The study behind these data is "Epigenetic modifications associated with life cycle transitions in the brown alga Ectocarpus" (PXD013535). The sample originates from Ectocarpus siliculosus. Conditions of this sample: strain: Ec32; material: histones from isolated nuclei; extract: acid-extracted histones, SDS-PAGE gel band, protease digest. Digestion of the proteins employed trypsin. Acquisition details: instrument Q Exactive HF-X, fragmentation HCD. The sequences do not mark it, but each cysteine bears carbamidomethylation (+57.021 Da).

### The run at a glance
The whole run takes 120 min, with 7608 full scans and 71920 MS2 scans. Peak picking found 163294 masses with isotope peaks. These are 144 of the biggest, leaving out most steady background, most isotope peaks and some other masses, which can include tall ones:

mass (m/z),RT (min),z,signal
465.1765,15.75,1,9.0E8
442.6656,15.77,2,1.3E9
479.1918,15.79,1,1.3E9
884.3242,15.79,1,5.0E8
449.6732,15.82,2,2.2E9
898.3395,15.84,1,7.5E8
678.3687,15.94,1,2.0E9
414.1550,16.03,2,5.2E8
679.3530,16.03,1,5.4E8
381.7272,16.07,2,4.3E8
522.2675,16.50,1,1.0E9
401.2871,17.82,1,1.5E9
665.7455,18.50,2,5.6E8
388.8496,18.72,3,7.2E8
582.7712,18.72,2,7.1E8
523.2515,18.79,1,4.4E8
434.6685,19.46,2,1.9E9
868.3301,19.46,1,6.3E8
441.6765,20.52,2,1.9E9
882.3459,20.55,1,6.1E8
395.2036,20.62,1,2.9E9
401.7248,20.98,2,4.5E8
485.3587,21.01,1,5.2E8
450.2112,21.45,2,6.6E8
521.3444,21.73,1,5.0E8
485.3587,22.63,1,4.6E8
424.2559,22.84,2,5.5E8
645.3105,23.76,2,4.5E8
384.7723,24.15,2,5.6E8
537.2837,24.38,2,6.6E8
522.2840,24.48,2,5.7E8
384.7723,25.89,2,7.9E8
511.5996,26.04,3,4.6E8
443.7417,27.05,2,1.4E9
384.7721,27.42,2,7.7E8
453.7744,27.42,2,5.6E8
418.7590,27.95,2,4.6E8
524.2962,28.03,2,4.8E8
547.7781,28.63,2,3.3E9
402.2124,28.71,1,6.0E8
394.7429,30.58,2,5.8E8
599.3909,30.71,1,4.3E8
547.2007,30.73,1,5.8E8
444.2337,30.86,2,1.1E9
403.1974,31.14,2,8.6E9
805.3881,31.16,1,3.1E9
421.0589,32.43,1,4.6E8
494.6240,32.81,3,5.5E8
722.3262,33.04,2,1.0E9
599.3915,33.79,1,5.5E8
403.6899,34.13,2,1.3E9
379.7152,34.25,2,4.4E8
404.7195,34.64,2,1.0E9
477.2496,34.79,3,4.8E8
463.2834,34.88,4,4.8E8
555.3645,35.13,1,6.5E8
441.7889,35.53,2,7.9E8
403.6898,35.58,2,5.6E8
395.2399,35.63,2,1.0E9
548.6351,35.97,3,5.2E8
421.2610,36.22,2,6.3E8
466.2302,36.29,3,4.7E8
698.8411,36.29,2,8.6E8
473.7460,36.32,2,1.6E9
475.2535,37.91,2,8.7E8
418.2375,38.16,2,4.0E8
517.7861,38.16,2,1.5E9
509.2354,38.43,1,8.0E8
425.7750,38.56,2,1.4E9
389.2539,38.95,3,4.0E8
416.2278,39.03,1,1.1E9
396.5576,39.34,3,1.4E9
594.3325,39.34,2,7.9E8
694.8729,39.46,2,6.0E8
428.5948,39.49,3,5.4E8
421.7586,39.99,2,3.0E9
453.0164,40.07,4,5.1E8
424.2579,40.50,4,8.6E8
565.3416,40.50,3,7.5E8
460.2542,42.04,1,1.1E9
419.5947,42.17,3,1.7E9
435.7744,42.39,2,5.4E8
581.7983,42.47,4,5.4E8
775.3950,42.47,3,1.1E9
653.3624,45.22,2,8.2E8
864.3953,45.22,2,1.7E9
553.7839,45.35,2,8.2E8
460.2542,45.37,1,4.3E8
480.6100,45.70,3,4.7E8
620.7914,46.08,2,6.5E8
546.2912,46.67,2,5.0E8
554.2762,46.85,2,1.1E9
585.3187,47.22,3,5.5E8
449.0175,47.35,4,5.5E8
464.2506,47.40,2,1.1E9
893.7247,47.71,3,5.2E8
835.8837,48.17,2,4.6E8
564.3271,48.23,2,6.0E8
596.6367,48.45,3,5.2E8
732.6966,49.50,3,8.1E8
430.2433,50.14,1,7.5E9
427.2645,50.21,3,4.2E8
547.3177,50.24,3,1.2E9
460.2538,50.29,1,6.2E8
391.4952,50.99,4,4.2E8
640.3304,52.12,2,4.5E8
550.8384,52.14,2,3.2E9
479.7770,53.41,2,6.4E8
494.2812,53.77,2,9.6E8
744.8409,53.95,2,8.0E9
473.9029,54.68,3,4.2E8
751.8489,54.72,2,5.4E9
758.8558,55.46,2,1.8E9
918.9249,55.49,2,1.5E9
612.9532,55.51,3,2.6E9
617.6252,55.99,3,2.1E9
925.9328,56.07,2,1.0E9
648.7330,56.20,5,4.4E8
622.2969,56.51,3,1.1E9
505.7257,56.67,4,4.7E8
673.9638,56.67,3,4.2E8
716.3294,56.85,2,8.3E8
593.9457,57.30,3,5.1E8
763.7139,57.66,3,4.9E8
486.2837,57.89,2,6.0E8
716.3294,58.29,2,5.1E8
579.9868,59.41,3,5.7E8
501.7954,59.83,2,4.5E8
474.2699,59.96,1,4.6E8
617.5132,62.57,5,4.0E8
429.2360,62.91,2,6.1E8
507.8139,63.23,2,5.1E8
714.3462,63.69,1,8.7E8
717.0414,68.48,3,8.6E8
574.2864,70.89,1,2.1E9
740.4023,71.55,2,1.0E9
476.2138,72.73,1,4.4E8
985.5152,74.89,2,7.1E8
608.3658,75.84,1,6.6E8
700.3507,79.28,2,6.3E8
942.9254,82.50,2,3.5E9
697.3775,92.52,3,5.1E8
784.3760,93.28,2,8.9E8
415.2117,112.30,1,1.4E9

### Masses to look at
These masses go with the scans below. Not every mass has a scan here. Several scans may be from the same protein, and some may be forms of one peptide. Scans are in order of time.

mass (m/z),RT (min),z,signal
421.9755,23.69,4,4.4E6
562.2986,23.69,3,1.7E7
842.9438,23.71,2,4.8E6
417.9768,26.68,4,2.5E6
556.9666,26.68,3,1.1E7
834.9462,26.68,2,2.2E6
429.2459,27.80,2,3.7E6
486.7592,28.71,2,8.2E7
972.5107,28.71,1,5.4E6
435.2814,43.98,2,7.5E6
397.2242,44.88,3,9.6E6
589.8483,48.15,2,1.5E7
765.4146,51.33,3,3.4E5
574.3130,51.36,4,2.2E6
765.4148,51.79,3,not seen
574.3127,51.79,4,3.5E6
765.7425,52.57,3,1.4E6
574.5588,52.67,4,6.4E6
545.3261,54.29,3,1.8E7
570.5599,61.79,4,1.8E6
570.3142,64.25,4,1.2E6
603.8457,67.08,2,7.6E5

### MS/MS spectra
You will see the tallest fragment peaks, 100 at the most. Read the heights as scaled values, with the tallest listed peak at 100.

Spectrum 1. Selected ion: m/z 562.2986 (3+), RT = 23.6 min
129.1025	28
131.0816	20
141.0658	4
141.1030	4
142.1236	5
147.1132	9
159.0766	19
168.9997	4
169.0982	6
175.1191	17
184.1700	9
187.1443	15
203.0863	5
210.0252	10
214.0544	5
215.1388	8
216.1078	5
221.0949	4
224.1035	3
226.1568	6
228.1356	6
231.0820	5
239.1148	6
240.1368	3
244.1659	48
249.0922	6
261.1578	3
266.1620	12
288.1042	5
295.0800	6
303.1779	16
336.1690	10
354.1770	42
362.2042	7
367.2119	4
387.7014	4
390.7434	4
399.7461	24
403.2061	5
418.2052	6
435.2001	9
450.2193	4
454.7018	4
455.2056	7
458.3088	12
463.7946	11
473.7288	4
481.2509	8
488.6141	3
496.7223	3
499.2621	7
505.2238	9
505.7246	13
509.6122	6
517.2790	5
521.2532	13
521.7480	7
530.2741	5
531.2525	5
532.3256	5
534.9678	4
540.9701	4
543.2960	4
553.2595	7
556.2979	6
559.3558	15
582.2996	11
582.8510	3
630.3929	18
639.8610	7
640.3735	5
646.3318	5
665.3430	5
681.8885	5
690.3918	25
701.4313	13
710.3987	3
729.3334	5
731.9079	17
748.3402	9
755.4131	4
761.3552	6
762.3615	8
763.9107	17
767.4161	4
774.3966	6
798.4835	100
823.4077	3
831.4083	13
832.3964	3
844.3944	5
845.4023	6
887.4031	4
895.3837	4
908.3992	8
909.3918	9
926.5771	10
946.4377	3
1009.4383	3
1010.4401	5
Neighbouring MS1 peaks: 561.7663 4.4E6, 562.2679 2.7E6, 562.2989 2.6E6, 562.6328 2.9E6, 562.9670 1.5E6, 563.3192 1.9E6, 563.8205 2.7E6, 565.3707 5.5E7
Top hit: GTM[Oxidation]TNTHKPAATGIIR, near certain, 99%
Peak labels: 175.1191 y1; 458.3088 y4; 559.3558 y5; 630.3929 y6; 701.4313 y7; 798.4835 y8; 399.7461 y8²⁺; 926.5771 y9; 463.7946 y9²⁺; 532.3256 y10²⁺; 582.8510 y11²⁺; 690.3918 y13²⁺; 763.9107 y14²⁺; 509.6122 y14³⁺; 159.0766 b2; 887.4031 b8; 390.7434 y8-H2O²⁺; 731.9079 y14-CH4SO²⁺; 141.0658 b2-H2O; 288.1042 b3-H2O; 823.4077 b8-CH4SO; 435.2001 b8-H2O²⁺; 131.0816 a2; 556.2979 precursor-H2O³⁺; 240.1368 internal PAA; 367.2119 internal THK; 481.2509 internal NTHK
Likely co-fragmented peptide: LTM[Oxidation]DFHTNK (2+), giving 147.1132 y1; 215.1388 b2; 261.1578 y2; 362.2042 y3; 499.2621 y4; 646.3318 y5; 761.3552 y6; 908.3992 y7; 1009.4383 y8

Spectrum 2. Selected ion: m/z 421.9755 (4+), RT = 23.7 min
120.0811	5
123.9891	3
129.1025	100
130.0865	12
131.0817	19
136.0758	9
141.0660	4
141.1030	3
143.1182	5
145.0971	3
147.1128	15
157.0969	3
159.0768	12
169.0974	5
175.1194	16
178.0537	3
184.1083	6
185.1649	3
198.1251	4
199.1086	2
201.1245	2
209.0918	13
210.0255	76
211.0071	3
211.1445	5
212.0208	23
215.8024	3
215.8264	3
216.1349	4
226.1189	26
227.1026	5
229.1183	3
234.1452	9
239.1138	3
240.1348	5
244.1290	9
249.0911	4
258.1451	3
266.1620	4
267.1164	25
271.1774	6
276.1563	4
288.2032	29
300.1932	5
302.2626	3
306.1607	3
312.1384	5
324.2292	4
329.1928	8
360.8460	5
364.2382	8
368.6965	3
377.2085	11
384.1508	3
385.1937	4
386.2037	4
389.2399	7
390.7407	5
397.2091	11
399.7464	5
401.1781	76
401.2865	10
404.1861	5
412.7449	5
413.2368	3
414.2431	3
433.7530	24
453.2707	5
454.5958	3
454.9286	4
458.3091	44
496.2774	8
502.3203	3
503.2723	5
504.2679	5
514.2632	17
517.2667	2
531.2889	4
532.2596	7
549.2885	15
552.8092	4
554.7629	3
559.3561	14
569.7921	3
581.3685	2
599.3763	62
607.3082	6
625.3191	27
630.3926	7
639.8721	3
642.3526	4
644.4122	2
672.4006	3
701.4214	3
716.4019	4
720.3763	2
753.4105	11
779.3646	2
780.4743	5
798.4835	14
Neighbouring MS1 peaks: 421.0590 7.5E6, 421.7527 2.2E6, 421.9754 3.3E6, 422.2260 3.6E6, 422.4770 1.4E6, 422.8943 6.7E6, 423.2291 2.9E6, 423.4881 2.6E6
Same neutral mass as scan 1, in a different charge state and at about the same time. Shared peaks include scan 1's b2, y1, y4, y5, y6, y8 and y8²⁺.
Top hit: GTM[Oxidation]TNTHKPAATGIIR, near certain, 99%
Peak labels: 175.1194 y1; 288.2032 y2; 401.2865 y3; 458.3091 y4; 559.3561 y5; 630.3926 y6; 798.4835 y8; 399.7464 y8²⁺; 639.8721 y12²⁺; 159.0768 b2; 271.1774 y2-NH3; 780.4743 y8-H2O; 390.7407 y8-H2O²⁺; 141.0660 b2-H2O; 554.7629 b11-H2O²⁺; 131.0817 a2
Likely co-fragmented peptide: REDIKEVYSK (3+), giving 147.1128 y1; 234.1452 y2; 397.2091 y3; 401.1781 b3; 496.2774 y4; 514.2632 b4; 625.3191 y5; 753.4105 y6

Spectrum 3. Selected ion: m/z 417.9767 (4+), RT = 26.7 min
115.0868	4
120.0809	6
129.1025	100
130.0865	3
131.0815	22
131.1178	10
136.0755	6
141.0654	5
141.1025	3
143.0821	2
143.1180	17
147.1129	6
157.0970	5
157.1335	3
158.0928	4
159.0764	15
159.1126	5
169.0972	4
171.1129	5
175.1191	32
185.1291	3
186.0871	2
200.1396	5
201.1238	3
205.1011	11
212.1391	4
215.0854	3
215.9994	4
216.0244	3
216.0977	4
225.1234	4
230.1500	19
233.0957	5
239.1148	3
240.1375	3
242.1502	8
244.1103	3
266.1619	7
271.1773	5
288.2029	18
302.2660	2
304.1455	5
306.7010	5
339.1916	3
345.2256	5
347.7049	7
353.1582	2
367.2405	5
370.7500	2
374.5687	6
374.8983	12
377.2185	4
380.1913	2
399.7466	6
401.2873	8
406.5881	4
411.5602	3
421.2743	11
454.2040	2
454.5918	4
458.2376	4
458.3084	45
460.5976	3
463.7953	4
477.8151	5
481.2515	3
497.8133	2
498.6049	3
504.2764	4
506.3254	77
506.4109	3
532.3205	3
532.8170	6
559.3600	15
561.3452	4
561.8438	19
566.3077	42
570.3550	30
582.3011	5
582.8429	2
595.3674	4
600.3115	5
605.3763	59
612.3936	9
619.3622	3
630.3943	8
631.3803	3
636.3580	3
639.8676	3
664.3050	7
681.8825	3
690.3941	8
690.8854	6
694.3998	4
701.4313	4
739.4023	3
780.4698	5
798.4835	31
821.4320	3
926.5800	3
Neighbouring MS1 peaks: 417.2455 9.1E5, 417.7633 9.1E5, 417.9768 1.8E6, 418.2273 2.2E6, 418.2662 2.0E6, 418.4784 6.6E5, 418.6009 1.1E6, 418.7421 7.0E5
Relative to scan 2, this peptide measures about 16.00 Da lighter. Shared peaks include that scan's y2, y3, y4, y5, y6, y8, y8²⁺ and y12²⁺.
Top hit: GTMTNTHKPAATGIIR, near certain, 99%
Peak labels: 175.1191 y1; 288.2029 y2; 401.2873 y3; 458.3084 y4; 559.3600 y5; 630.3943 y6; 701.4313 y7; 798.4835 y8; 399.7466 y8²⁺; 926.5800 y9; 463.7953 y9²⁺; 532.3205 y10²⁺; 582.8429 y11²⁺; 639.8676 y12²⁺; 690.3941 y13²⁺; 460.5976 y13³⁺; 504.2764 y14³⁺; 159.0764 b2; 158.0928 y1-NH3; 271.1773 y2-NH3; 780.4698 y8-H2O; 681.8825 y13-NH3²⁺; 141.0654 b2-H2O; 131.0815 a2; 353.1582 internal NTH; 454.2040 internal TNTH; 481.2515 internal NTHK

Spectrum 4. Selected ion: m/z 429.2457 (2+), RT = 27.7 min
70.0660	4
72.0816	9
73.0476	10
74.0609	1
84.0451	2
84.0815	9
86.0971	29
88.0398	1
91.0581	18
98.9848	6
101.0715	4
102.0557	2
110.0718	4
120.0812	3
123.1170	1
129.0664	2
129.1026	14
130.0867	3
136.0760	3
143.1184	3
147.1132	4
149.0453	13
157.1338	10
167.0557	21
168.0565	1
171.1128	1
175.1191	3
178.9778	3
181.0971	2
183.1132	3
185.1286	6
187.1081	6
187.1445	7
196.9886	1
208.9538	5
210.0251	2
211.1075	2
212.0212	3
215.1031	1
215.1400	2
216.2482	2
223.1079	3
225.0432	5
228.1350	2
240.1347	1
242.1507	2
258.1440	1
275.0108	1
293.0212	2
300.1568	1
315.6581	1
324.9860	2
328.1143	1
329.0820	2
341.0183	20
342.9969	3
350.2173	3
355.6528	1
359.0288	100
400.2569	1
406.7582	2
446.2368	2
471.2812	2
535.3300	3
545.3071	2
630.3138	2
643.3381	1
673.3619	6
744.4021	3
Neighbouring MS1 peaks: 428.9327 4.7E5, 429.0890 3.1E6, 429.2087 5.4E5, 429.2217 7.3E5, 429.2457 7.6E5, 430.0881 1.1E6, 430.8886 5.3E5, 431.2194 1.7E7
Top hit: IAGAVVRGD, likely, 70%; else something else, long shot, 30%
Peak labels: 446.2368 y4; 545.3071 y5; 673.3619 y7; 744.4021 y8; 185.1286 b2; 242.1507 b3; 157.1338 a2; 72.0816 Imm-V; 86.0971 Imm-L/I; 88.0398 Imm-D

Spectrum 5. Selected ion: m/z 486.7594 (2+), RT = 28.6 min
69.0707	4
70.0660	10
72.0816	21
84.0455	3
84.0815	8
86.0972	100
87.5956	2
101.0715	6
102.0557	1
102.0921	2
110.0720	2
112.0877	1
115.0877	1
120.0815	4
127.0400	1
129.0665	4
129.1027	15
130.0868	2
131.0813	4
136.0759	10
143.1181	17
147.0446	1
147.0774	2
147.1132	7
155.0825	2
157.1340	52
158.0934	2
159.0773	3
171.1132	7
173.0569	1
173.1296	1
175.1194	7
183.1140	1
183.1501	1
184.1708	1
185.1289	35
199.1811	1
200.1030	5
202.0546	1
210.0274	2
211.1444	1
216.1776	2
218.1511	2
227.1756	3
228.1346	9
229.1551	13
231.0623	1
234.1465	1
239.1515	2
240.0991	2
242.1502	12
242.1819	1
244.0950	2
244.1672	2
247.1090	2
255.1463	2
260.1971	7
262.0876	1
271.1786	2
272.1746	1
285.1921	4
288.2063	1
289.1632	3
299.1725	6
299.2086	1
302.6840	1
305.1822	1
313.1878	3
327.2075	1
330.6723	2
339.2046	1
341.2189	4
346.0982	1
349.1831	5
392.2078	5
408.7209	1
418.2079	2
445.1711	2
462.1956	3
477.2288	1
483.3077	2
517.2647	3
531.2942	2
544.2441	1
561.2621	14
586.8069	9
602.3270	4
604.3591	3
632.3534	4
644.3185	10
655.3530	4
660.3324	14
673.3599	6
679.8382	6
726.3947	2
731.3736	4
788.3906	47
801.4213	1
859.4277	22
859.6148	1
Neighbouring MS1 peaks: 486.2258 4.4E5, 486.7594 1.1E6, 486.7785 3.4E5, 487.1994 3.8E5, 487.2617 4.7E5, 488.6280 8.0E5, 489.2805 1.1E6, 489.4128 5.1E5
Top hit: IAGAVVRGDD, very likely, 90%
Peak labels: 462.1956 y4; 561.2621 y5; 660.3324 y6; 330.6723 y6²⁺; 731.3736 y7; 788.3906 y8; 859.4277 y9; 185.1289 b2; 242.1502 b3; 313.1878 b4; 231.0623 y2-H2O; 445.1711 y4-NH3; 157.1340 a2; 285.1921 a4; 101.0715 internal AG-CO; 129.0665 internal AG; 143.1181 internal AV-CO; 171.1132 internal AV; 173.0569 internal GD; 200.1030 internal AGA; 228.1346 internal GAV; 299.1725 internal AGAV; 72.0816 Imm-V; 86.0972 Imm-L/I; 112.0877 Imm-R-NH3

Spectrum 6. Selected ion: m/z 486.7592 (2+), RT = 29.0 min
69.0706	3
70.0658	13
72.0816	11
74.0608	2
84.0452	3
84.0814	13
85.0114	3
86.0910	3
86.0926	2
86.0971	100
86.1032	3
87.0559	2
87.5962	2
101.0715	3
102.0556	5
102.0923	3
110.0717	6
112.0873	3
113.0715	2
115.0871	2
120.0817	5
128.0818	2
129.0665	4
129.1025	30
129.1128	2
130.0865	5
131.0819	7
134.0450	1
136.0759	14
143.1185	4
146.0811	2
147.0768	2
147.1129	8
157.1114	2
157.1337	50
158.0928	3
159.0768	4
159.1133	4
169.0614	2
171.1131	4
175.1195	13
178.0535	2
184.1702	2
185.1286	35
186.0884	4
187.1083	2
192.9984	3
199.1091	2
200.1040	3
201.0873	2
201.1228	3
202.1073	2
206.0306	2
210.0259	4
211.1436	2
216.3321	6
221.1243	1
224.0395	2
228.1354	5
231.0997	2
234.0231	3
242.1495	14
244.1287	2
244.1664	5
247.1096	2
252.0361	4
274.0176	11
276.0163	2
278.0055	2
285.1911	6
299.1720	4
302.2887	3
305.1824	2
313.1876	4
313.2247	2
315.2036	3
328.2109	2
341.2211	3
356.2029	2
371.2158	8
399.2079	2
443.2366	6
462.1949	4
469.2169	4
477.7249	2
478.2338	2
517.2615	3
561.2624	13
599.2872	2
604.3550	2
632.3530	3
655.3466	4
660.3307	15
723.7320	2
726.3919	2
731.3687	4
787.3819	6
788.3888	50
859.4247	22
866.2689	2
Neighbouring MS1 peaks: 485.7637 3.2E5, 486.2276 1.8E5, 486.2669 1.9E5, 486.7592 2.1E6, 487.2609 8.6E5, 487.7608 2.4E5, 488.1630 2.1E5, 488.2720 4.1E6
The same precursor as scan 5 and at about the same time. Shared peaks include that scan's b3, b4, y4, y5, y6, y7, y8 and y9.
Top hit: IAGAVVRGDD, very likely, 95%
Peak labels: 134.0450 y1; 462.1949 y4; 561.2624 y5; 660.3307 y6; 731.3687 y7; 788.3888 y8; 859.4247 y9; 185.1286 b2; 242.1495 b3; 313.1876 b4; 157.1337 a2; 285.1911 a4; 101.0715 internal AG-CO; 129.0665 internal AG; 143.1185 internal AV-CO; 171.1131 internal AV; 200.1040 internal AGA; 228.1354 internal GAV; 299.1720 internal AGAV; 72.0816 Imm-V; 86.0971 Imm-L/I; 112.0873 Imm-R-NH3; 129.1128 Imm-R

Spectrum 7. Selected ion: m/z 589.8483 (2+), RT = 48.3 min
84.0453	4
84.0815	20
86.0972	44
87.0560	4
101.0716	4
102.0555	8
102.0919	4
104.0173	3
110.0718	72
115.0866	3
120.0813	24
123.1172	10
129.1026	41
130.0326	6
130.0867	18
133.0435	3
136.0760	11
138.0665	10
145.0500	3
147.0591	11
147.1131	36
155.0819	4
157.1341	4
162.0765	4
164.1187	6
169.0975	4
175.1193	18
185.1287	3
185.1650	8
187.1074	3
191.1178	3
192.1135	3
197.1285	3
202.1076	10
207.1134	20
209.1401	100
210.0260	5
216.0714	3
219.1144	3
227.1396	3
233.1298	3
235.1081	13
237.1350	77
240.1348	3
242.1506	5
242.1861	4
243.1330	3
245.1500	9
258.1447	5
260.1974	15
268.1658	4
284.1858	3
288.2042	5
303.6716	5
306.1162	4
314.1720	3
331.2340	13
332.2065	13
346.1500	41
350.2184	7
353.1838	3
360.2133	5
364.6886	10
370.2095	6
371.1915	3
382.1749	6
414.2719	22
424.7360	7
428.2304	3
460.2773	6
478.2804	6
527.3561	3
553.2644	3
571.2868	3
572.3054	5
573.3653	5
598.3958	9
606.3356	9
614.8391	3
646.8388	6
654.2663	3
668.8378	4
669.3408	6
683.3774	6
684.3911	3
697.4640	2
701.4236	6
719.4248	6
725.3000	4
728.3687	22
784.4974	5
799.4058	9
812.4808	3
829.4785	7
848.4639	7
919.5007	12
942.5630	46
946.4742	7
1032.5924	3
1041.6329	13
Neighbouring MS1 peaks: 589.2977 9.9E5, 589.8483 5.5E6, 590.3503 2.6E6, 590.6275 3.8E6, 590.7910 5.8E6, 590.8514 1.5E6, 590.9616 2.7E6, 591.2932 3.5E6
Top hit: HVLQQLEALK, near certain, 99%
Peak labels: 147.1131 y1; 260.1974 y2; 331.2340 y3; 460.2773 y4; 573.3653 y5; 701.4236 y6; 829.4785 y7; 942.5630 y8; 1041.6329 y9; 237.1350 b2; 350.2184 b3; 478.2804 b4; 606.3356 b5; 303.6716 b5²⁺; 719.4248 b6; 360.2133 b6²⁺; 848.4639 b7; 424.7360 b7²⁺; 919.5007 b8; 1032.5924 b9; 129.1026 y1-H2O; 130.0867 y1-NH3; 242.1861 y2-H2O; 684.3911 y6-NH3; 332.2065 b3-H2O; 209.1401 a2; 157.1341 internal AL-CO; 185.1287 internal AL; 242.1506 internal LQ; 243.1330 internal LE; 314.1720 internal LEA; 353.1838 internal QLE-H2O; 370.2095 internal LQQ; 371.1915 internal QLE; 84.0453 Imm-E-H2O; 84.0815 Imm-K-NH3; 86.0972 Imm-L/I; 101.0716 Imm-Q; 102.0555 Imm-E; 110.0718 Imm-H
Likely co-fragmented peptide: SFFAPNENVR (2+), giving 175.1193 y1; 235.1081 b2; 382.1749 b3; 728.3687 y6; 799.4058 y7; 946.4742 y8

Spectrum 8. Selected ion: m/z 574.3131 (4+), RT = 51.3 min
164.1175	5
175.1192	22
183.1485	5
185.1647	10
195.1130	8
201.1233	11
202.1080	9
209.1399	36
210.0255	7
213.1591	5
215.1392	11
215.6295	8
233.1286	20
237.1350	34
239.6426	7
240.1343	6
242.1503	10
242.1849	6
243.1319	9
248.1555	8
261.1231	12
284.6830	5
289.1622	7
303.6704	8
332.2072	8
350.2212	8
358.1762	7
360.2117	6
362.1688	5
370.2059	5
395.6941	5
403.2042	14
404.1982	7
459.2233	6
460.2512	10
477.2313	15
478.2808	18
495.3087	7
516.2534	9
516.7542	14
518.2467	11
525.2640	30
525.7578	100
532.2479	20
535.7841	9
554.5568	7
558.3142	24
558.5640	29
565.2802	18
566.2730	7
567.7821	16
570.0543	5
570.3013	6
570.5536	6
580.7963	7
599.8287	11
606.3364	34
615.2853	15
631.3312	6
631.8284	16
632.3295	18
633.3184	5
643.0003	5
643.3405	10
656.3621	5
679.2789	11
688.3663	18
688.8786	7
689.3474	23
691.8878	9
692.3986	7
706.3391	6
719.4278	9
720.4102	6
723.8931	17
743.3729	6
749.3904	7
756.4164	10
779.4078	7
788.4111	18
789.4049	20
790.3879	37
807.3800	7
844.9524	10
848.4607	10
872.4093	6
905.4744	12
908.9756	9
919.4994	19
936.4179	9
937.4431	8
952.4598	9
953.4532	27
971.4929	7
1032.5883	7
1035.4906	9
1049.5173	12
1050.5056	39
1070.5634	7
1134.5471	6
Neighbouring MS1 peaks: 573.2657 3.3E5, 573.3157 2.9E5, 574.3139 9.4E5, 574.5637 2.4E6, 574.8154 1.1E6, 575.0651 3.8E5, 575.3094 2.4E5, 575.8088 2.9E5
Against scan 7, the neutral mass is about 1115.54 Da heavier. Recurring here: that scan's b4, b5, b5²⁺, b6, b6²⁺, b7, b8 and b9.
Top hit: HVLQQLEALKVVEKM[Oxidation]ENGGR, near certain, 99%
Peak labels: 175.1192 y1; 289.1622 y3; 403.2042 y4; 202.1080 y4²⁺; 532.2479 y5; 679.2789 y6; 807.3800 y7; 404.1982 y7²⁺; 936.4179 y8; 1035.4906 y9; 518.2467 y9²⁺; 1134.5471 y10; 567.7821 y10²⁺; 631.8284 y11²⁺; 688.3663 y12²⁺; 723.8931 y13²⁺; 788.4111 y14²⁺; 844.9524 y15²⁺; 908.9756 y16²⁺; 237.1350 b2; 350.2212 b3; 478.2808 b4; 239.6426 b4²⁺; 606.3364 b5; 303.6704 b5²⁺; 719.4278 b6; 360.2117 b6²⁺; 848.4607 b7; 919.4994 b8; 460.2512 b8²⁺; 1032.5883 b9; 615.2853 y6-CH4SO; 971.4929 y9-CH4SO; 535.7841 y10-CH4SO²⁺; 599.8287 y11-CH4SO²⁺; 691.8878 y13-CH4SO²⁺; 756.4164 y14-CH4SO²⁺; 779.4078 y14-H2O²⁺; 1070.5634 y19-NH3²⁺; 332.2072 b3-H2O; 209.1399 a2; 558.3142 precursor-CH4SO⁴⁺; 570.0543 precursor-NH3⁴⁺; 370.2059 internal LQQ; 558.5640 precursor-CH4SO⁴⁺ isotope; 570.3013 precursor-NH3⁴⁺ isotope; 570.5536 precursor-NH3⁴⁺ 2nd isotope; 632.3295 y11²⁺ isotope

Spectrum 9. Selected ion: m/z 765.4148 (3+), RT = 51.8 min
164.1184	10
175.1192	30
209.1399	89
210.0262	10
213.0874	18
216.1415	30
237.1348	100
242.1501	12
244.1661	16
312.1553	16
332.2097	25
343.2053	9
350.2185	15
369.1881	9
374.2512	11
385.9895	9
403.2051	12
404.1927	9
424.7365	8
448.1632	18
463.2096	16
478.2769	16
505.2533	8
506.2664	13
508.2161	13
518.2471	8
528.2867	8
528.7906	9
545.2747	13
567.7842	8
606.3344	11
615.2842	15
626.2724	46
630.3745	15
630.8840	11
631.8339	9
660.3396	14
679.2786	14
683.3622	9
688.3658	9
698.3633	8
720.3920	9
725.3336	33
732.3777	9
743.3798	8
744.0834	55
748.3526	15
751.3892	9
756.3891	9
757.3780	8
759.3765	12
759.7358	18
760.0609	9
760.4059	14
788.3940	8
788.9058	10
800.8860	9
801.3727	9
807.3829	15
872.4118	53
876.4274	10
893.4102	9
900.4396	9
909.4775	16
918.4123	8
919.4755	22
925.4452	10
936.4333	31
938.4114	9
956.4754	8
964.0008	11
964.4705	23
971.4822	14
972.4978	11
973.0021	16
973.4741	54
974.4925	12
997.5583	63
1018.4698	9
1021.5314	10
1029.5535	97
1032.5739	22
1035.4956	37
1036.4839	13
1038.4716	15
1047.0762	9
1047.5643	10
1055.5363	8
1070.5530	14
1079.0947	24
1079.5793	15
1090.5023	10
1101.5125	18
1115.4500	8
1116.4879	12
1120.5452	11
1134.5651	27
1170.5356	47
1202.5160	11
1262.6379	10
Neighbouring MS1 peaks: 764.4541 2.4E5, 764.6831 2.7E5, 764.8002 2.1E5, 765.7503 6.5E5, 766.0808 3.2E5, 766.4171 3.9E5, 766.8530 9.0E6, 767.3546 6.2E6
The same neutral mass as scan 8, at another charge and at about the same time. The peaks in common include scan 8's y7²⁺, y8, y9, y9²⁺, y10, y10²⁺, y11²⁺ and y12²⁺.
Top hit: HVLQQLEALKVVEKM[Oxidation]ENGGR, near certain, 99%
Peak labels: 175.1192 y1; 403.2051 y4; 679.2786 y6; 807.3829 y7; 404.1927 y7²⁺; 936.4333 y8; 1035.4956 y9; 518.2471 y9²⁺; 1134.5651 y10; 567.7842 y10²⁺; 1262.6379 y11; 631.8339 y11²⁺; 688.3658 y12²⁺; 973.0021 y17²⁺; 1029.5535 y18²⁺; 1079.0947 y19²⁺; 237.1348 b2; 350.2185 b3; 478.2769 b4; 606.3344 b5; 424.7365 b7²⁺; 1032.5739 b9; 630.3745 b11²⁺; 615.2842 y6-CH4SO; 743.3798 y7-CH4SO; 918.4123 y8-H2O; 1018.4698 y9-NH3; 1070.5530 y10-CH4SO; 964.0008 y17-H2O²⁺; 997.5583 y18-CH4SO²⁺; 332.2097 b3-H2O; 209.1399 a2; 744.0834 precursor-CH4SO³⁺; 759.7358 precursor-NH3³⁺

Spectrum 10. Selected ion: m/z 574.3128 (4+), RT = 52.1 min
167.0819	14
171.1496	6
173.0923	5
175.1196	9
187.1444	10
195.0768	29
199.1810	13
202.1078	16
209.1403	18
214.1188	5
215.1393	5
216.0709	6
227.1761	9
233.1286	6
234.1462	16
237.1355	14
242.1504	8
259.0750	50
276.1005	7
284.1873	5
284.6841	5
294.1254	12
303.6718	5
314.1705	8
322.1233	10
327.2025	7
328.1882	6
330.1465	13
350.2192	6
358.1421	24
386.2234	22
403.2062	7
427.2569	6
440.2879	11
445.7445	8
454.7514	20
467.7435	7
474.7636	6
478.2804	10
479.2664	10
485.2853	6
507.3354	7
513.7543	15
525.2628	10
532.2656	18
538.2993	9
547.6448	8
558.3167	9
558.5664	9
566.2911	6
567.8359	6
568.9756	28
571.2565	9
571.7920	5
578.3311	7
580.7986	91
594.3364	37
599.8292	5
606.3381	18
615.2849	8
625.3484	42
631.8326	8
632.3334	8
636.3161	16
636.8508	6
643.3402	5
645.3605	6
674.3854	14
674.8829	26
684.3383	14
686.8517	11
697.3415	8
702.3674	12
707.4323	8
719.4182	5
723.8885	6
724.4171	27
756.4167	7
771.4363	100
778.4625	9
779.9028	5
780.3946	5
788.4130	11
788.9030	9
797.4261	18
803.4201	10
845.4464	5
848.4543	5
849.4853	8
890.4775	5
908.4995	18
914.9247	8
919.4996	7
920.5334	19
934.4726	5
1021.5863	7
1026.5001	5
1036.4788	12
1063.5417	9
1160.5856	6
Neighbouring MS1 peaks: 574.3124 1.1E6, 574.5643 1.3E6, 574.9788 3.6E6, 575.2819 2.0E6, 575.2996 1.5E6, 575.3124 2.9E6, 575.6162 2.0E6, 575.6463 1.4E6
The same neutral mass as scan 9, in a different charge state and at about the same time. Recurring here: that scan's b2, b3, b4, b5, y1, y4 and y11²⁺.
Top hit: HVLQQLEALKVVEKM[Oxidation]ENGGR, very likely, 90%
Peak labels: 175.1196 y1; 403.2062 y4; 202.1078 y4²⁺; 631.8326 y11²⁺; 723.8885 y13²⁺; 788.4130 y14²⁺; 237.1355 b2; 350.2192 b3; 478.2804 b4; 606.3381 b5; 303.6718 b5²⁺; 719.4182 b6; 848.4543 b7; 919.4996 b8; 615.2849 y6-CH4SO; 599.8292 y11-CH4SO²⁺; 756.4167 y14-CH4SO²⁺; 779.9028 y14-NH3²⁺; 209.1403 a2; 558.3167 precursor-CH4SO⁴⁺; 558.5664 precursor-CH4SO⁴⁺ isotope; 632.3334 y11²⁺ isotope
Likely co-fragmented peptide: QM[Oxidation]VVDIIHPGVANVSK (3+), giving 234.1462 y2; 276.1005 b2; 674.3854 y7; 771.4363 y8; 908.4995 y9; 1021.5863 y10

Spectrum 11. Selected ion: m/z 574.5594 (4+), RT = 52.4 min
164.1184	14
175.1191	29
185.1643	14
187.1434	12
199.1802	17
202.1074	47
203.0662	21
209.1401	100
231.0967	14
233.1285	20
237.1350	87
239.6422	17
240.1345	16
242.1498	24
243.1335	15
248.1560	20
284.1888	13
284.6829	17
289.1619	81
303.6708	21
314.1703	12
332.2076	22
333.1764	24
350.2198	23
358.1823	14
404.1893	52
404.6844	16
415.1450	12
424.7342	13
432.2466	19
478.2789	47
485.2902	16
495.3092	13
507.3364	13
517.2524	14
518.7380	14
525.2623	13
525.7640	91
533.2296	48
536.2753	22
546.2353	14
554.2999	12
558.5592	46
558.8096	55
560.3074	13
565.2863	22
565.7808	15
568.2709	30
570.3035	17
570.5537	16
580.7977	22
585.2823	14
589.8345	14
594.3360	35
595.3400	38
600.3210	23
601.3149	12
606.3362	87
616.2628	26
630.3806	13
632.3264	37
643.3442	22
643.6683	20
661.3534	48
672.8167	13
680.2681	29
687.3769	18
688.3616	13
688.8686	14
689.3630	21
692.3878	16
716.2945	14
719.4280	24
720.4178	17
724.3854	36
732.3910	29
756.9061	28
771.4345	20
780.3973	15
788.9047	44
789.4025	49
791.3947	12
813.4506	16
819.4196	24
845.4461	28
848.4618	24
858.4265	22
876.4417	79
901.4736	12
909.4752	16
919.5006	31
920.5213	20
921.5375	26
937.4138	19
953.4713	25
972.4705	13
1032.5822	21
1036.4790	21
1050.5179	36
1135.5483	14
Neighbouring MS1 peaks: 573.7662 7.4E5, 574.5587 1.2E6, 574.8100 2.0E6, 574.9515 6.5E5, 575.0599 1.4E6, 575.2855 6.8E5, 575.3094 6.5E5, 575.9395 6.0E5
Relative to scan 8, this peptide measures about 0.99 Da heavier. The peaks in common include that scan's b5, b5²⁺, b6, b7, b8, b9, y1 and y3. Moved by the same mass, divided by the ion's charge: that scan's y4 to 404.1893, y5 to 533.2296, y6 to 680.2681, y7²⁺ to 404.6844, y8 to 937.4138.
Top hit: HVLQQLEALKVVEKM[Oxidation]EN[Deamidated]GGR, near certain, 99%
Peak labels: 175.1191 y1; 289.1619 y3; 404.1893 y4; 533.2296 y5; 680.2681 y6; 404.6844 y7²⁺; 937.4138 y8; 1036.4790 y9; 518.7380 y9²⁺; 1135.5483 y10; 568.2709 y10²⁺; 632.3264 y11²⁺; 688.8686 y12²⁺; 724.3854 y13²⁺; 788.9047 y14²⁺; 845.4461 y15²⁺; 909.4752 y16²⁺; 237.1350 b2; 350.2198 b3; 478.2789 b4; 239.6422 b4²⁺; 606.3362 b5; 303.6708 b5²⁺; 719.4280 b6; 848.4618 b7; 424.7342 b7²⁺; 919.5006 b8; 1032.5822 b9; 630.3806 b11²⁺; 972.4705 y9-CH4SO; 536.2753 y10-CH4SO²⁺; 600.3210 y11-CH4SO²⁺; 692.3878 y13-CH4SO²⁺; 756.9061 y14-CH4SO²⁺; 780.3973 y14-NH3²⁺; 813.4506 y15-CH4SO²⁺; 332.2076 b3-H2O; 209.1401 a2; 558.5592 precursor-CH4SO⁴⁺; 570.3035 precursor-NH3⁴⁺; 242.1498 internal LQ; 243.1335 internal LE; 314.1703 internal LEA; 558.8096 precursor-CH4SO⁴⁺ isotope; 570.5537 precursor-NH3⁴⁺ isotope; 789.4025 y14²⁺ isotope

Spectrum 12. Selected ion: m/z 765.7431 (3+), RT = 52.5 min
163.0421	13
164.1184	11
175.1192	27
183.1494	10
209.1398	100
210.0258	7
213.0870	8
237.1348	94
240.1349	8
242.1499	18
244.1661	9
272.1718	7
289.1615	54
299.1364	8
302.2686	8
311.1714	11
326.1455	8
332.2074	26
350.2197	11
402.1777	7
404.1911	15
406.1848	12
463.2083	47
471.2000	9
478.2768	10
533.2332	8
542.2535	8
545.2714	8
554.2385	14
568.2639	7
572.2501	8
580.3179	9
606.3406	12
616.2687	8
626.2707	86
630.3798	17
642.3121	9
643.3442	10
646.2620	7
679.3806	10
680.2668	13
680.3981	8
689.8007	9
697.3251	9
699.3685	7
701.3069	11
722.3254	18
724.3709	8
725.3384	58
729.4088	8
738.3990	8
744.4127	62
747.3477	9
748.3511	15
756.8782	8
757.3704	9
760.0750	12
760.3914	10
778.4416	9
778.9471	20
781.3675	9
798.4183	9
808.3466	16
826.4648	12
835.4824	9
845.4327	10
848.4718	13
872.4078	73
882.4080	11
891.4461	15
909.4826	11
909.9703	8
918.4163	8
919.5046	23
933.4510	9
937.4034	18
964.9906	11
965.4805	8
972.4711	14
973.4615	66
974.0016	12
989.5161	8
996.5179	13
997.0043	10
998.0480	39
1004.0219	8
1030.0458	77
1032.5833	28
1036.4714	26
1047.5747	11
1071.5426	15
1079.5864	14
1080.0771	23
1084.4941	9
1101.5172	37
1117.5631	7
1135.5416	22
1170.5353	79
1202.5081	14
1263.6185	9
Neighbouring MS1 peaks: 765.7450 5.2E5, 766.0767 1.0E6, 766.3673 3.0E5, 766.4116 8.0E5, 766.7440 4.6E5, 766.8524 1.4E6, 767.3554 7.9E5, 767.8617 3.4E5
Same neutral mass as scan 11, at another charge and at about the same time. The peaks in common include scan 11's y6, y8, y9, y10, y10²⁺, y13²⁺, y15²⁺ and y16²⁺.
Top hit: HVLQQLEALKVVEKM[Oxidation]EN[Deamidated]GGR, near certain, 99%
Peak labels: 175.1192 y1; 289.1615 y3; 404.1911 y4; 533.2332 y5; 680.2668 y6; 808.3466 y7; 937.4034 y8; 1036.4714 y9; 1135.5416 y10; 568.2639 y10²⁺; 1263.6185 y11; 724.3709 y13²⁺; 845.4327 y15²⁺; 909.4826 y16²⁺; 1030.0458 y18²⁺; 1079.5864 y19²⁺; 237.1348 b2; 350.2197 b3; 478.2768 b4; 606.3406 b5; 848.4718 b7; 919.5046 b8; 1032.5833 b9; 630.3798 b11²⁺; 1004.0219 b17²⁺; 616.2687 y6-CH4SO; 972.4711 y9-CH4SO; 1071.5426 y10-CH4SO; 964.9906 y17-NH3²⁺; 998.0480 y18-CH4SO²⁺; 1047.5747 y19-CH4SO²⁺; 332.2074 b3-H2O; 209.1398 a2; 744.4127 precursor-CH4SO³⁺; 760.0750 precursor-NH3³⁺

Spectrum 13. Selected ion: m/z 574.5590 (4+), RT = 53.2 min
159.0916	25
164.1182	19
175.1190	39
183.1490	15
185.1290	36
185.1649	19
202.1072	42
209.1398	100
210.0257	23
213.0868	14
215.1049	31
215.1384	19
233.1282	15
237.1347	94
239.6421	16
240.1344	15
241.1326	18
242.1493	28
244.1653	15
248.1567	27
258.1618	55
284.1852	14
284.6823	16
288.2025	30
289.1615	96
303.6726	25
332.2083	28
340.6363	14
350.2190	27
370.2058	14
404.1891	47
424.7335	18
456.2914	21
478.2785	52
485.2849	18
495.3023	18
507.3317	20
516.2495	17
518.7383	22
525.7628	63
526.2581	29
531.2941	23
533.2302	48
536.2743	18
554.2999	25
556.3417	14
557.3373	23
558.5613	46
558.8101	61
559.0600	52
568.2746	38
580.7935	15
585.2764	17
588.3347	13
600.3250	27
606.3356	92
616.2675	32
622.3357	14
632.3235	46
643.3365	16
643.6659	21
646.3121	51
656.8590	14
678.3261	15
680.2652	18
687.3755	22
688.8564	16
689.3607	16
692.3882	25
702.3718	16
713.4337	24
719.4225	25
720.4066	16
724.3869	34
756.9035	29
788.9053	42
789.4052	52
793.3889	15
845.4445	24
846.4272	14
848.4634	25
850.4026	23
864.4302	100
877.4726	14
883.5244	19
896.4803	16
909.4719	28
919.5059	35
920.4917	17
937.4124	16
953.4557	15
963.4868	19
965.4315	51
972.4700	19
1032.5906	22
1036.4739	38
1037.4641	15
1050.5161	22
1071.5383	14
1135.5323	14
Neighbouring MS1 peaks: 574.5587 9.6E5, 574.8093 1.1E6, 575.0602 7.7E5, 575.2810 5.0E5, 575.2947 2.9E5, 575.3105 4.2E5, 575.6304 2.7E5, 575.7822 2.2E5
The same neutral mass as scan 12, at another charge. The peaks in common include scan 12's y6, y8, y9, y10, y10²⁺, y13²⁺, y15²⁺ and y16²⁺.
Top hit: HVLQQLEALKVVEKM[Oxidation]EN[Deamidated]GGR, near certain, 99%
Peak labels: 175.1190 y1; 289.1615 y3; 404.1891 y4; 533.2302 y5; 680.2652 y6; 340.6363 y6²⁺; 937.4124 y8; 1036.4739 y9; 518.7383 y9²⁺; 1135.5323 y10; 568.2746 y10²⁺; 632.3235 y11²⁺; 688.8564 y12²⁺; 724.3869 y13²⁺; 788.9053 y14²⁺; 845.4445 y15²⁺; 909.4719 y16²⁺; 237.1347 b2; 350.2190 b3; 478.2785 b4; 239.6421 b4²⁺; 606.3356 b5; 303.6726 b5²⁺; 719.4225 b6; 848.4634 b7; 424.7335 b7²⁺; 919.5059 b8; 1032.5906 b9; 588.3347 b15³⁺; 616.2675 y6-CH4SO; 972.4700 y9-CH4SO; 1071.5383 y10-CH4SO; 536.2743 y10-CH4SO²⁺; 600.3250 y11-CH4SO²⁺; 692.3882 y13-CH4SO²⁺; 756.9035 y14-CH4SO²⁺; 877.4726 y16-CH4SO²⁺; 332.2083 b3-H2O; 209.1398 a2; 558.5613 precursor-CH4SO⁴⁺; 370.2058 internal LQQ; 558.8101 precursor-CH4SO⁴⁺ isotope; 559.0600 precursor-CH4SO⁴⁺ 2nd isotope; 689.3607 y12²⁺ isotope; 789.4052 y14²⁺ isotope

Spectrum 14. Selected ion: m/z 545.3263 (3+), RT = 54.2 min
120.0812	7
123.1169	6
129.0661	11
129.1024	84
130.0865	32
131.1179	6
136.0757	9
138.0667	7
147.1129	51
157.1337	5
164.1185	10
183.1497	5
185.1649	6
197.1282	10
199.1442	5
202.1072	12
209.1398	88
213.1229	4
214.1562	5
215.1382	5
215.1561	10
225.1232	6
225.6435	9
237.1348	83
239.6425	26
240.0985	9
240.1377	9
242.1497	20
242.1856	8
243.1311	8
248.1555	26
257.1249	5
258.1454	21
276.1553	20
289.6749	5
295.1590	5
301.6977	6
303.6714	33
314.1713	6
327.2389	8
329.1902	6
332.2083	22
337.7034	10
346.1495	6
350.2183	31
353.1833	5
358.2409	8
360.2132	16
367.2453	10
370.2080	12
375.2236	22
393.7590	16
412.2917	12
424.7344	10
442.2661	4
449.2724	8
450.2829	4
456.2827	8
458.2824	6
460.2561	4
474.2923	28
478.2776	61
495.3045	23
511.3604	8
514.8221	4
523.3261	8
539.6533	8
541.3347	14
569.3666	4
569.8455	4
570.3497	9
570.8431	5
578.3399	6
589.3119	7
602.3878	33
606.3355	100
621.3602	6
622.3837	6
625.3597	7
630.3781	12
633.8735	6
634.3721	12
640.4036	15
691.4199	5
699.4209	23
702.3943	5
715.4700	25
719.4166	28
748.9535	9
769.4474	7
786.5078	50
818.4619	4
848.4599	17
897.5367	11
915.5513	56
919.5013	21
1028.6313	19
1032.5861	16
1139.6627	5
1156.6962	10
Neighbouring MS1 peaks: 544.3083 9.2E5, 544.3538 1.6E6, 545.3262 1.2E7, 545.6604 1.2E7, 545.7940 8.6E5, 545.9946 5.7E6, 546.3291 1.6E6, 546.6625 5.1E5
Against scan 7, this peptide measures about 455.28 Da heavier. Recurring here: that scan's b5²⁺, b6, b6²⁺, b7, b7²⁺, b8, b9 and y1. Moved by the same mass: that scan's y2 to 715.4700 (y6 here), y3 to 786.5078 (y7 here), y4 to 915.5513 (y8 here), y5 to 1028.6313 (y9 here), y6 to 1156.6962 (y10 here).
Top hit: HVLQQLEALKVVEK, near certain, 99%
Peak labels: 147.1129 y1; 276.1553 y2; 375.2236 y3; 474.2923 y4; 602.3878 y5; 301.6977 y5²⁺; 715.4700 y6; 358.2409 y6²⁺; 786.5078 y7; 393.7590 y7²⁺; 915.5513 y8; 458.2824 y8²⁺; 1028.6313 y9; 514.8221 y9²⁺; 1156.6962 y10; 699.4209 y12²⁺; 748.9535 y13²⁺; 237.1348 b2; 350.2183 b3; 478.2776 b4; 239.6425 b4²⁺; 606.3355 b5; 303.6714 b5²⁺; 719.4166 b6; 360.2132 b6²⁺; 848.4599 b7; 424.7344 b7²⁺; 919.5013 b8; 460.2561 b8²⁺; 1032.5861 b9; 630.3781 b11²⁺; 129.1024 y1-H2O; 130.0865 y1-NH3; 258.1454 y2-H2O; 456.2827 y4-H2O; 897.5367 y8-H2O; 449.2724 y8-H2O²⁺; 1139.6627 y10-NH3; 569.8455 y10-H2O²⁺; 633.8735 y11-H2O²⁺; 634.3721 y11-NH3²⁺; 332.2083 b3-H2O; 589.3119 b5-NH3; 295.1590 b5-NH3²⁺; 702.3943 b6-NH3; 209.1398 a2; 450.2829 a4; 578.3399 a5; 539.6533 precursor-NH3³⁺; 199.1442 internal VV; 214.1562 internal LQ-CO; 242.1497 internal LQ; 242.1856 internal LK; 257.1249 internal QQ; 314.1713 internal LEA; 327.2389 internal KVV; 370.2080 internal LQQ; 412.2917 internal ALKV; 442.2661 internal EALK

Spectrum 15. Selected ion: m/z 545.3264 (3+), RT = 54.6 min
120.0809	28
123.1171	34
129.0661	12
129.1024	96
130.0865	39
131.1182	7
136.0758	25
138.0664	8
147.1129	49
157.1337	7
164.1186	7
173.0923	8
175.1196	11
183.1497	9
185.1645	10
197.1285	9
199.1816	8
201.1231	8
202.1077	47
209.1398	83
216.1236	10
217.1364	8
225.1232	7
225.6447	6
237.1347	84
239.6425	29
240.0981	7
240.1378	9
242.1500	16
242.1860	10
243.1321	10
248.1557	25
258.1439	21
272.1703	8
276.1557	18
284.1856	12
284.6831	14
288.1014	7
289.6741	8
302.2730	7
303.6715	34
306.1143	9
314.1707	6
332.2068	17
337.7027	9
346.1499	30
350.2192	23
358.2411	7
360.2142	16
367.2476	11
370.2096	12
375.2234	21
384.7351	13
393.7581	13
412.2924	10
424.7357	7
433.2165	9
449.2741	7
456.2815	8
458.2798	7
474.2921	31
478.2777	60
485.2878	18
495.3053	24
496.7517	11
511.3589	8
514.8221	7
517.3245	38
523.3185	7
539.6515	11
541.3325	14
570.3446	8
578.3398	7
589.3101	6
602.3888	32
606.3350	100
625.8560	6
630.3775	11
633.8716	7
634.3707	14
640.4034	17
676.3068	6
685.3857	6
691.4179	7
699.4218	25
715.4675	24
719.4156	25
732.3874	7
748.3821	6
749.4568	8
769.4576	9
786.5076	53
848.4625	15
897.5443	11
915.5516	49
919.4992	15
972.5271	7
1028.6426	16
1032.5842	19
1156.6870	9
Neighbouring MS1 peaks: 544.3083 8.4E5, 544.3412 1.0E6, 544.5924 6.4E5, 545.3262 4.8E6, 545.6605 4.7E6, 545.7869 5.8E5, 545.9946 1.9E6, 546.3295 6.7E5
Same precursor as scan 14 and at about the same time. Recurring here: that scan's y7, y7²⁺, y8, y8²⁺, y9, y9²⁺, y10 and y12²⁺.
Top hit: HVLQQLEALKVVEK, near certain, 99%
Peak labels: 147.1129 y1; 276.1557 y2; 375.2234 y3; 474.2921 y4; 602.3888 y5; 715.4675 y6; 358.2411 y6²⁺; 786.5076 y7; 393.7581 y7²⁺; 915.5516 y8; 458.2798 y8²⁺; 1028.6426 y9; 514.8221 y9²⁺; 1156.6870 y10; 699.4218 y12²⁺; 237.1347 b2; 350.2192 b3; 478.2777 b4; 239.6425 b4²⁺; 606.3350 b5; 303.6715 b5²⁺; 719.4156 b6; 360.2142 b6²⁺; 848.4625 b7; 424.7357 b7²⁺; 919.4992 b8; 1032.5842 b9; 630.3775 b11²⁺; 129.1024 y1-H2O; 130.0865 y1-NH3; 258.1439 y2-H2O; 456.2815 y4-H2O; 897.5443 y8-H2O; 449.2741 y8-H2O²⁺; 633.8716 y11-H2O²⁺; 634.3707 y11-NH3²⁺; 332.2068 b3-H2O; 589.3101 b5-NH3; 209.1398 a2; 578.3398 a5; 539.6515 precursor-NH3³⁺; 225.1232 internal LE-H2O; 242.1500 internal LQ; 242.1860 internal LK; 243.1321 internal LE; 314.1707 internal LEA; 370.2096 internal LQQ; 412.2924 internal ALKV

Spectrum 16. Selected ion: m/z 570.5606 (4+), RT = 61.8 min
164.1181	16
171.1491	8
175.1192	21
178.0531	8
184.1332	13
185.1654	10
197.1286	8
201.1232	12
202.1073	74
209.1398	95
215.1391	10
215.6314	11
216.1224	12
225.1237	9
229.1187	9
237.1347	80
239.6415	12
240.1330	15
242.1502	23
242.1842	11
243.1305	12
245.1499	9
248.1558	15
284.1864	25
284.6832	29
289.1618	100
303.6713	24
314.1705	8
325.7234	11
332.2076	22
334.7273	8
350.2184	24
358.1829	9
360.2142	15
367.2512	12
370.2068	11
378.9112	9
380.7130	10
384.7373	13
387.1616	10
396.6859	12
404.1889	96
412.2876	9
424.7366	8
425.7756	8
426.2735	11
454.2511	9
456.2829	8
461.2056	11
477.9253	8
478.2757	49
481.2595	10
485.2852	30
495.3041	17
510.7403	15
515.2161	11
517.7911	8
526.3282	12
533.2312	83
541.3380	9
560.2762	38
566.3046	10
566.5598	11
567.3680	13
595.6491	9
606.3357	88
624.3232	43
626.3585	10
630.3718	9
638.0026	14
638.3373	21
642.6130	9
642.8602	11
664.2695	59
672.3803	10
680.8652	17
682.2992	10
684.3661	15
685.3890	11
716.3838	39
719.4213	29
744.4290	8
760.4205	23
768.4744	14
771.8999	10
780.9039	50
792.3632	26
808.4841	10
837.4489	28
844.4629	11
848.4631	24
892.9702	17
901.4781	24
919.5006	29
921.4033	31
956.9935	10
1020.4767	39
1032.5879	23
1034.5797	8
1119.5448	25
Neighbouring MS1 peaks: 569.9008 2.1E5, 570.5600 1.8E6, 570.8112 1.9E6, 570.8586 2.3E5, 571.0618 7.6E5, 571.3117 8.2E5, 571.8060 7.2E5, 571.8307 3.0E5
Compared with scan 13, the neutral mass is about 15.99 Da lighter. Shared peaks include that scan's b7, b7²⁺, b8, b9, y1, y3, y4 and y5. Shifted by that mass, divided by the ion's charge: that scan's y6 to 664.2695, y8 to 921.4033, y9 to 1020.4767, y9²⁺ to 510.7403, y10 to 1119.5448.
Top hit: HVLQQLEALKVVEKMEN[Deamidated]GGR, near certain, 99%
Peak labels: 175.1192 y1; 289.1618 y3; 404.1889 y4; 533.2312 y5; 664.2695 y6; 792.3632 y7; 396.6859 y7²⁺; 921.4033 y8; 461.2056 y8²⁺; 1020.4767 y9; 510.7403 y9²⁺; 1119.5448 y10; 560.2762 y10²⁺; 624.3232 y11²⁺; 680.8652 y12²⁺; 454.2511 y12³⁺; 716.3838 y13²⁺; 477.9253 y13³⁺; 780.9039 y14²⁺; 837.4489 y15²⁺; 901.4781 y16²⁺; 237.1347 b2; 350.2184 b3; 478.2757 b4; 239.6415 b4²⁺; 606.3357 b5; 303.6713 b5²⁺; 719.4213 b6; 360.2142 b6²⁺; 848.4631 b7; 424.7366 b7²⁺; 919.5006 b8; 1032.5879 b9; 630.3718 b11²⁺; 744.4290 b13²⁺; 808.4841 b14²⁺; 387.1616 y4-NH3; 515.2161 y5-H2O; 771.8999 y14-H2O²⁺; 892.9702 y16-NH3²⁺; 956.9935 y17-NH3²⁺; 332.2076 b3-H2O; 209.1398 a2; 566.3046 precursor-NH3⁴⁺; 201.1232 internal VE-CO; 229.1187 internal VE; 242.1502 internal LQ; 242.1842 internal LK; 314.1705 internal LEA; 370.2068 internal LQQ; 456.2829 internal KVVE; 566.5598 precursor-NH3⁴⁺ isotope

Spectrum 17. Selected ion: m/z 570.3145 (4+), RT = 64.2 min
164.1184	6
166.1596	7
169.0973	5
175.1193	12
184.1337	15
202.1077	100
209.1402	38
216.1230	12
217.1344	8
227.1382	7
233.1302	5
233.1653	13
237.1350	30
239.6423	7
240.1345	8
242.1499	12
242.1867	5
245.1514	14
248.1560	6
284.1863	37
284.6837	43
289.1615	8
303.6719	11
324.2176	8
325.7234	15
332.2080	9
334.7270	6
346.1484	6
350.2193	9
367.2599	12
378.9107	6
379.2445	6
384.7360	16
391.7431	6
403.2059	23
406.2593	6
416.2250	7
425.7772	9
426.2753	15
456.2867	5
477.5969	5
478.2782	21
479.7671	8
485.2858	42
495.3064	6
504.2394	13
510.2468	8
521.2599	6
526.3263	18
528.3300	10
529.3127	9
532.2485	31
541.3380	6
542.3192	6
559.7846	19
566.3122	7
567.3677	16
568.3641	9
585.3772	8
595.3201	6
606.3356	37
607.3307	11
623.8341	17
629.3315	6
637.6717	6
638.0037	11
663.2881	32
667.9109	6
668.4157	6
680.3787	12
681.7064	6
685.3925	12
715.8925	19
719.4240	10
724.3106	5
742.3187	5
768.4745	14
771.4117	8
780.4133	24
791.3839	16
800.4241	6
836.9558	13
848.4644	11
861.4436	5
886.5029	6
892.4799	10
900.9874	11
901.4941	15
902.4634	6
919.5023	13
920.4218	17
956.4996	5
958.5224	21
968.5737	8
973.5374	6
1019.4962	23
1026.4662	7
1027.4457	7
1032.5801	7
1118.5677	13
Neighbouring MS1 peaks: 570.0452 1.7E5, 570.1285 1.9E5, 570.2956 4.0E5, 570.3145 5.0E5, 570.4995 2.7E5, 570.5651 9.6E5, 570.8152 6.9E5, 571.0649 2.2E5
Relative to scan 16, the neutral mass is about 0.98 Da lighter. The peaks in common include that scan's b5, b5²⁺, b6, b7, b8, b9, y1 and y3. Shifted by that mass: scan 16's y4 to 403.2059, y5 to 532.2485, y6 to 663.2881, y7 to 791.3839, y8 to 920.4218.
Top hit: HVLQQLEALKVVEKMENGGR, near certain, 99%
Peak labels: 175.1193 y1; 289.1615 y3; 403.2059 y4; 202.1077 y4²⁺; 532.2485 y5; 663.2881 y6; 791.3839 y7; 920.4218 y8; 1019.4962 y9; 510.2468 y9²⁺; 1118.5677 y10; 559.7846 y10²⁺; 623.8341 y11²⁺; 416.2250 y11³⁺; 680.3787 y12²⁺; 715.8925 y13²⁺; 477.5969 y13³⁺; 780.4133 y14²⁺; 836.9558 y15²⁺; 900.9874 y16²⁺; 237.1350 b2; 350.2193 b3; 478.2782 b4; 239.6423 b4²⁺; 606.3356 b5; 303.6719 b5²⁺; 719.4240 b6; 848.4644 b7; 919.5023 b8; 1032.5801 b9; 771.4117 y14-H2O²⁺; 892.4799 y16-NH3²⁺; 956.4996 y17-NH3²⁺; 332.2080 b3-H2O; 901.4941 b8-H2O; 209.1402 a2; 242.1499 internal LQ; 242.1867 internal LK

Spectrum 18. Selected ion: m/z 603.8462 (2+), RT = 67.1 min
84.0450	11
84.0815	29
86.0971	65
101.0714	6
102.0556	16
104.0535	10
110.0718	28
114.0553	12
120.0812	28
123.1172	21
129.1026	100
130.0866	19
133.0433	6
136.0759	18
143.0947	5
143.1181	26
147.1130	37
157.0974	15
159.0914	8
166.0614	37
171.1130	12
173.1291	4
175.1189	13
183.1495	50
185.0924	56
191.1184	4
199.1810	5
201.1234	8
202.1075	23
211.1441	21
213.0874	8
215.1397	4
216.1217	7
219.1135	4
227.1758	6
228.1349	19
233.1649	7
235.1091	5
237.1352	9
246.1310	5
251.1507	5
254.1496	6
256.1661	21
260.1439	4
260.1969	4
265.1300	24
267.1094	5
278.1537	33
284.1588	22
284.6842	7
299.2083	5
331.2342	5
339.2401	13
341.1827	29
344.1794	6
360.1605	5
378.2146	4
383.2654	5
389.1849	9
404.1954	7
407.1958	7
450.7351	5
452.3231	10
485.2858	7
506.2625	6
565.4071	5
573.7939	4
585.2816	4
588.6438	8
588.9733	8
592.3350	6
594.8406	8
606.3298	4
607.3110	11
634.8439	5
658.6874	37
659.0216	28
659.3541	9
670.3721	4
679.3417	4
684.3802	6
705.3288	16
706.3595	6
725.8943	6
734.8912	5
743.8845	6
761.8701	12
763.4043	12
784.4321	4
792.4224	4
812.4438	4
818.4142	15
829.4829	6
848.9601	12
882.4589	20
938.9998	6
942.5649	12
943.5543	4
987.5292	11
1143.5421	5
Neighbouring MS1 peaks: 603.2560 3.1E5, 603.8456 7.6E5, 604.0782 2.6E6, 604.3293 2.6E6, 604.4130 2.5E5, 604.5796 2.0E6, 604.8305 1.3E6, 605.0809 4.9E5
Against scan 7, the neutral mass is about 28.00 Da heavier. Shared peaks include that scan's y1, y2, y3, y7 and y8. Shifted by that mass: scan 7's b2 to 265.1300, b3 to 378.2146.
Top hit: [Formyl]-HVLQQLEALK, likely, 75%; else something else, long shot, 25%
Peak labels: 147.1130 y1; 260.1969 y2; 331.2342 y3; 829.4829 y7; 942.5649 y8; 166.0614 b1; 265.1300 b2; 378.2146 b3; 129.1026 y1-H2O; 130.0866 y1-NH3; 237.1352 a2; 594.8406 precursor-H2O²⁺; 84.0450 Imm-E-H2O; 84.0815 Imm-K-NH3; 86.0971 Imm-L/I; 101.0714 Imm-Q; 102.0556 Imm-E; 110.0718 Imm-H

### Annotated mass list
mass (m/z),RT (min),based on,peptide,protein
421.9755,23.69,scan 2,GTM[Oxidation]TNTHKPAATGIIR,40S ribosomal protein S19 (D7FP92)
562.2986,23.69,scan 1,GTM[Oxidation]TNTHKPAATGIIR,40S ribosomal protein S19 (D7FP92)
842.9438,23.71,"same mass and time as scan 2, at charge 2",GTM[Oxidation]TNTHKPAATGIIR,40S ribosomal protein S19 (D7FP92)
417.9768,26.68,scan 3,GTMTNTHKPAATGIIR,40S ribosomal protein S19 (D7FP92)
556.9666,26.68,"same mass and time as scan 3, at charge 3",GTMTNTHKPAATGIIR,40S ribosomal protein S19 (D7FP92)
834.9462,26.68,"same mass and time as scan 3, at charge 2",GTMTNTHKPAATGIIR,40S ribosomal protein S19 (D7FP92)
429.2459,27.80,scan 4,IAGAVVRGD (uncertain),"40S ribosomal protein S19 (D7FP92), if the peptide is right"
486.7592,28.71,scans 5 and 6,IAGAVVRGDD,40S ribosomal protein S19 (D7FP92)
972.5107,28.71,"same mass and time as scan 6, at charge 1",IAGAVVRGDD,40S ribosomal protein S19 (D7FP92)
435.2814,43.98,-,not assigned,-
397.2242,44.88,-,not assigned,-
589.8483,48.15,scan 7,HVLQQLEALK,40S ribosomal protein S19 (D7FP92)
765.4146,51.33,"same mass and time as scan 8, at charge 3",HVLQQLEALKVVEKM[Oxidation]ENGGR,40S ribosomal protein S19 (D7FP92)
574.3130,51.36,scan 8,HVLQQLEALKVVEKM[Oxidation]ENGGR,40S ribosomal protein S19 (D7FP92)
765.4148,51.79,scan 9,HVLQQLEALKVVEKM[Oxidation]ENGGR,40S ribosomal protein S19 (D7FP92)
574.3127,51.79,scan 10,HVLQQLEALKVVEKM[Oxidation]ENGGR,40S ribosomal protein S19 (D7FP92)
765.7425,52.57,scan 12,HVLQQLEALKVVEKM[Oxidation]EN[Deamidated]GGR,40S ribosomal protein S19 (D7FP92)
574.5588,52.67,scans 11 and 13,HVLQQLEALKVVEKM[Oxidation]EN[Deamidated]GGR,40S ribosomal protein S19 (D7FP92)
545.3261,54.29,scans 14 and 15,HVLQQLEALKVVEK,40S ribosomal protein S19 (D7FP92)
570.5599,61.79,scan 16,HVLQQLEALKVVEKMEN[Deamidated]GGR,40S ribosomal protein S19 (D7FP92)
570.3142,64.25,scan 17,HVLQQLEALKVVEKMENGGR,40S ribosomal protein S19 (D7FP92)
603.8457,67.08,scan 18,[Formyl]-HVLQQLEALK (uncertain),"40S ribosomal protein S19 (D7FP92), if the peptide is right"

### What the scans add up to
- Scans 1, 2, 3, 5, 6, 7, 8, 9, 10, 11, 12, 13, 14, 15, 16 and 17: 5 peptides of 40S ribosomal protein S19 (Esi_0187_0055, D7FP92). These scans cover residues 91-126 and 139-148 of its 148 residues. Scans 4 and 18 may belong here too.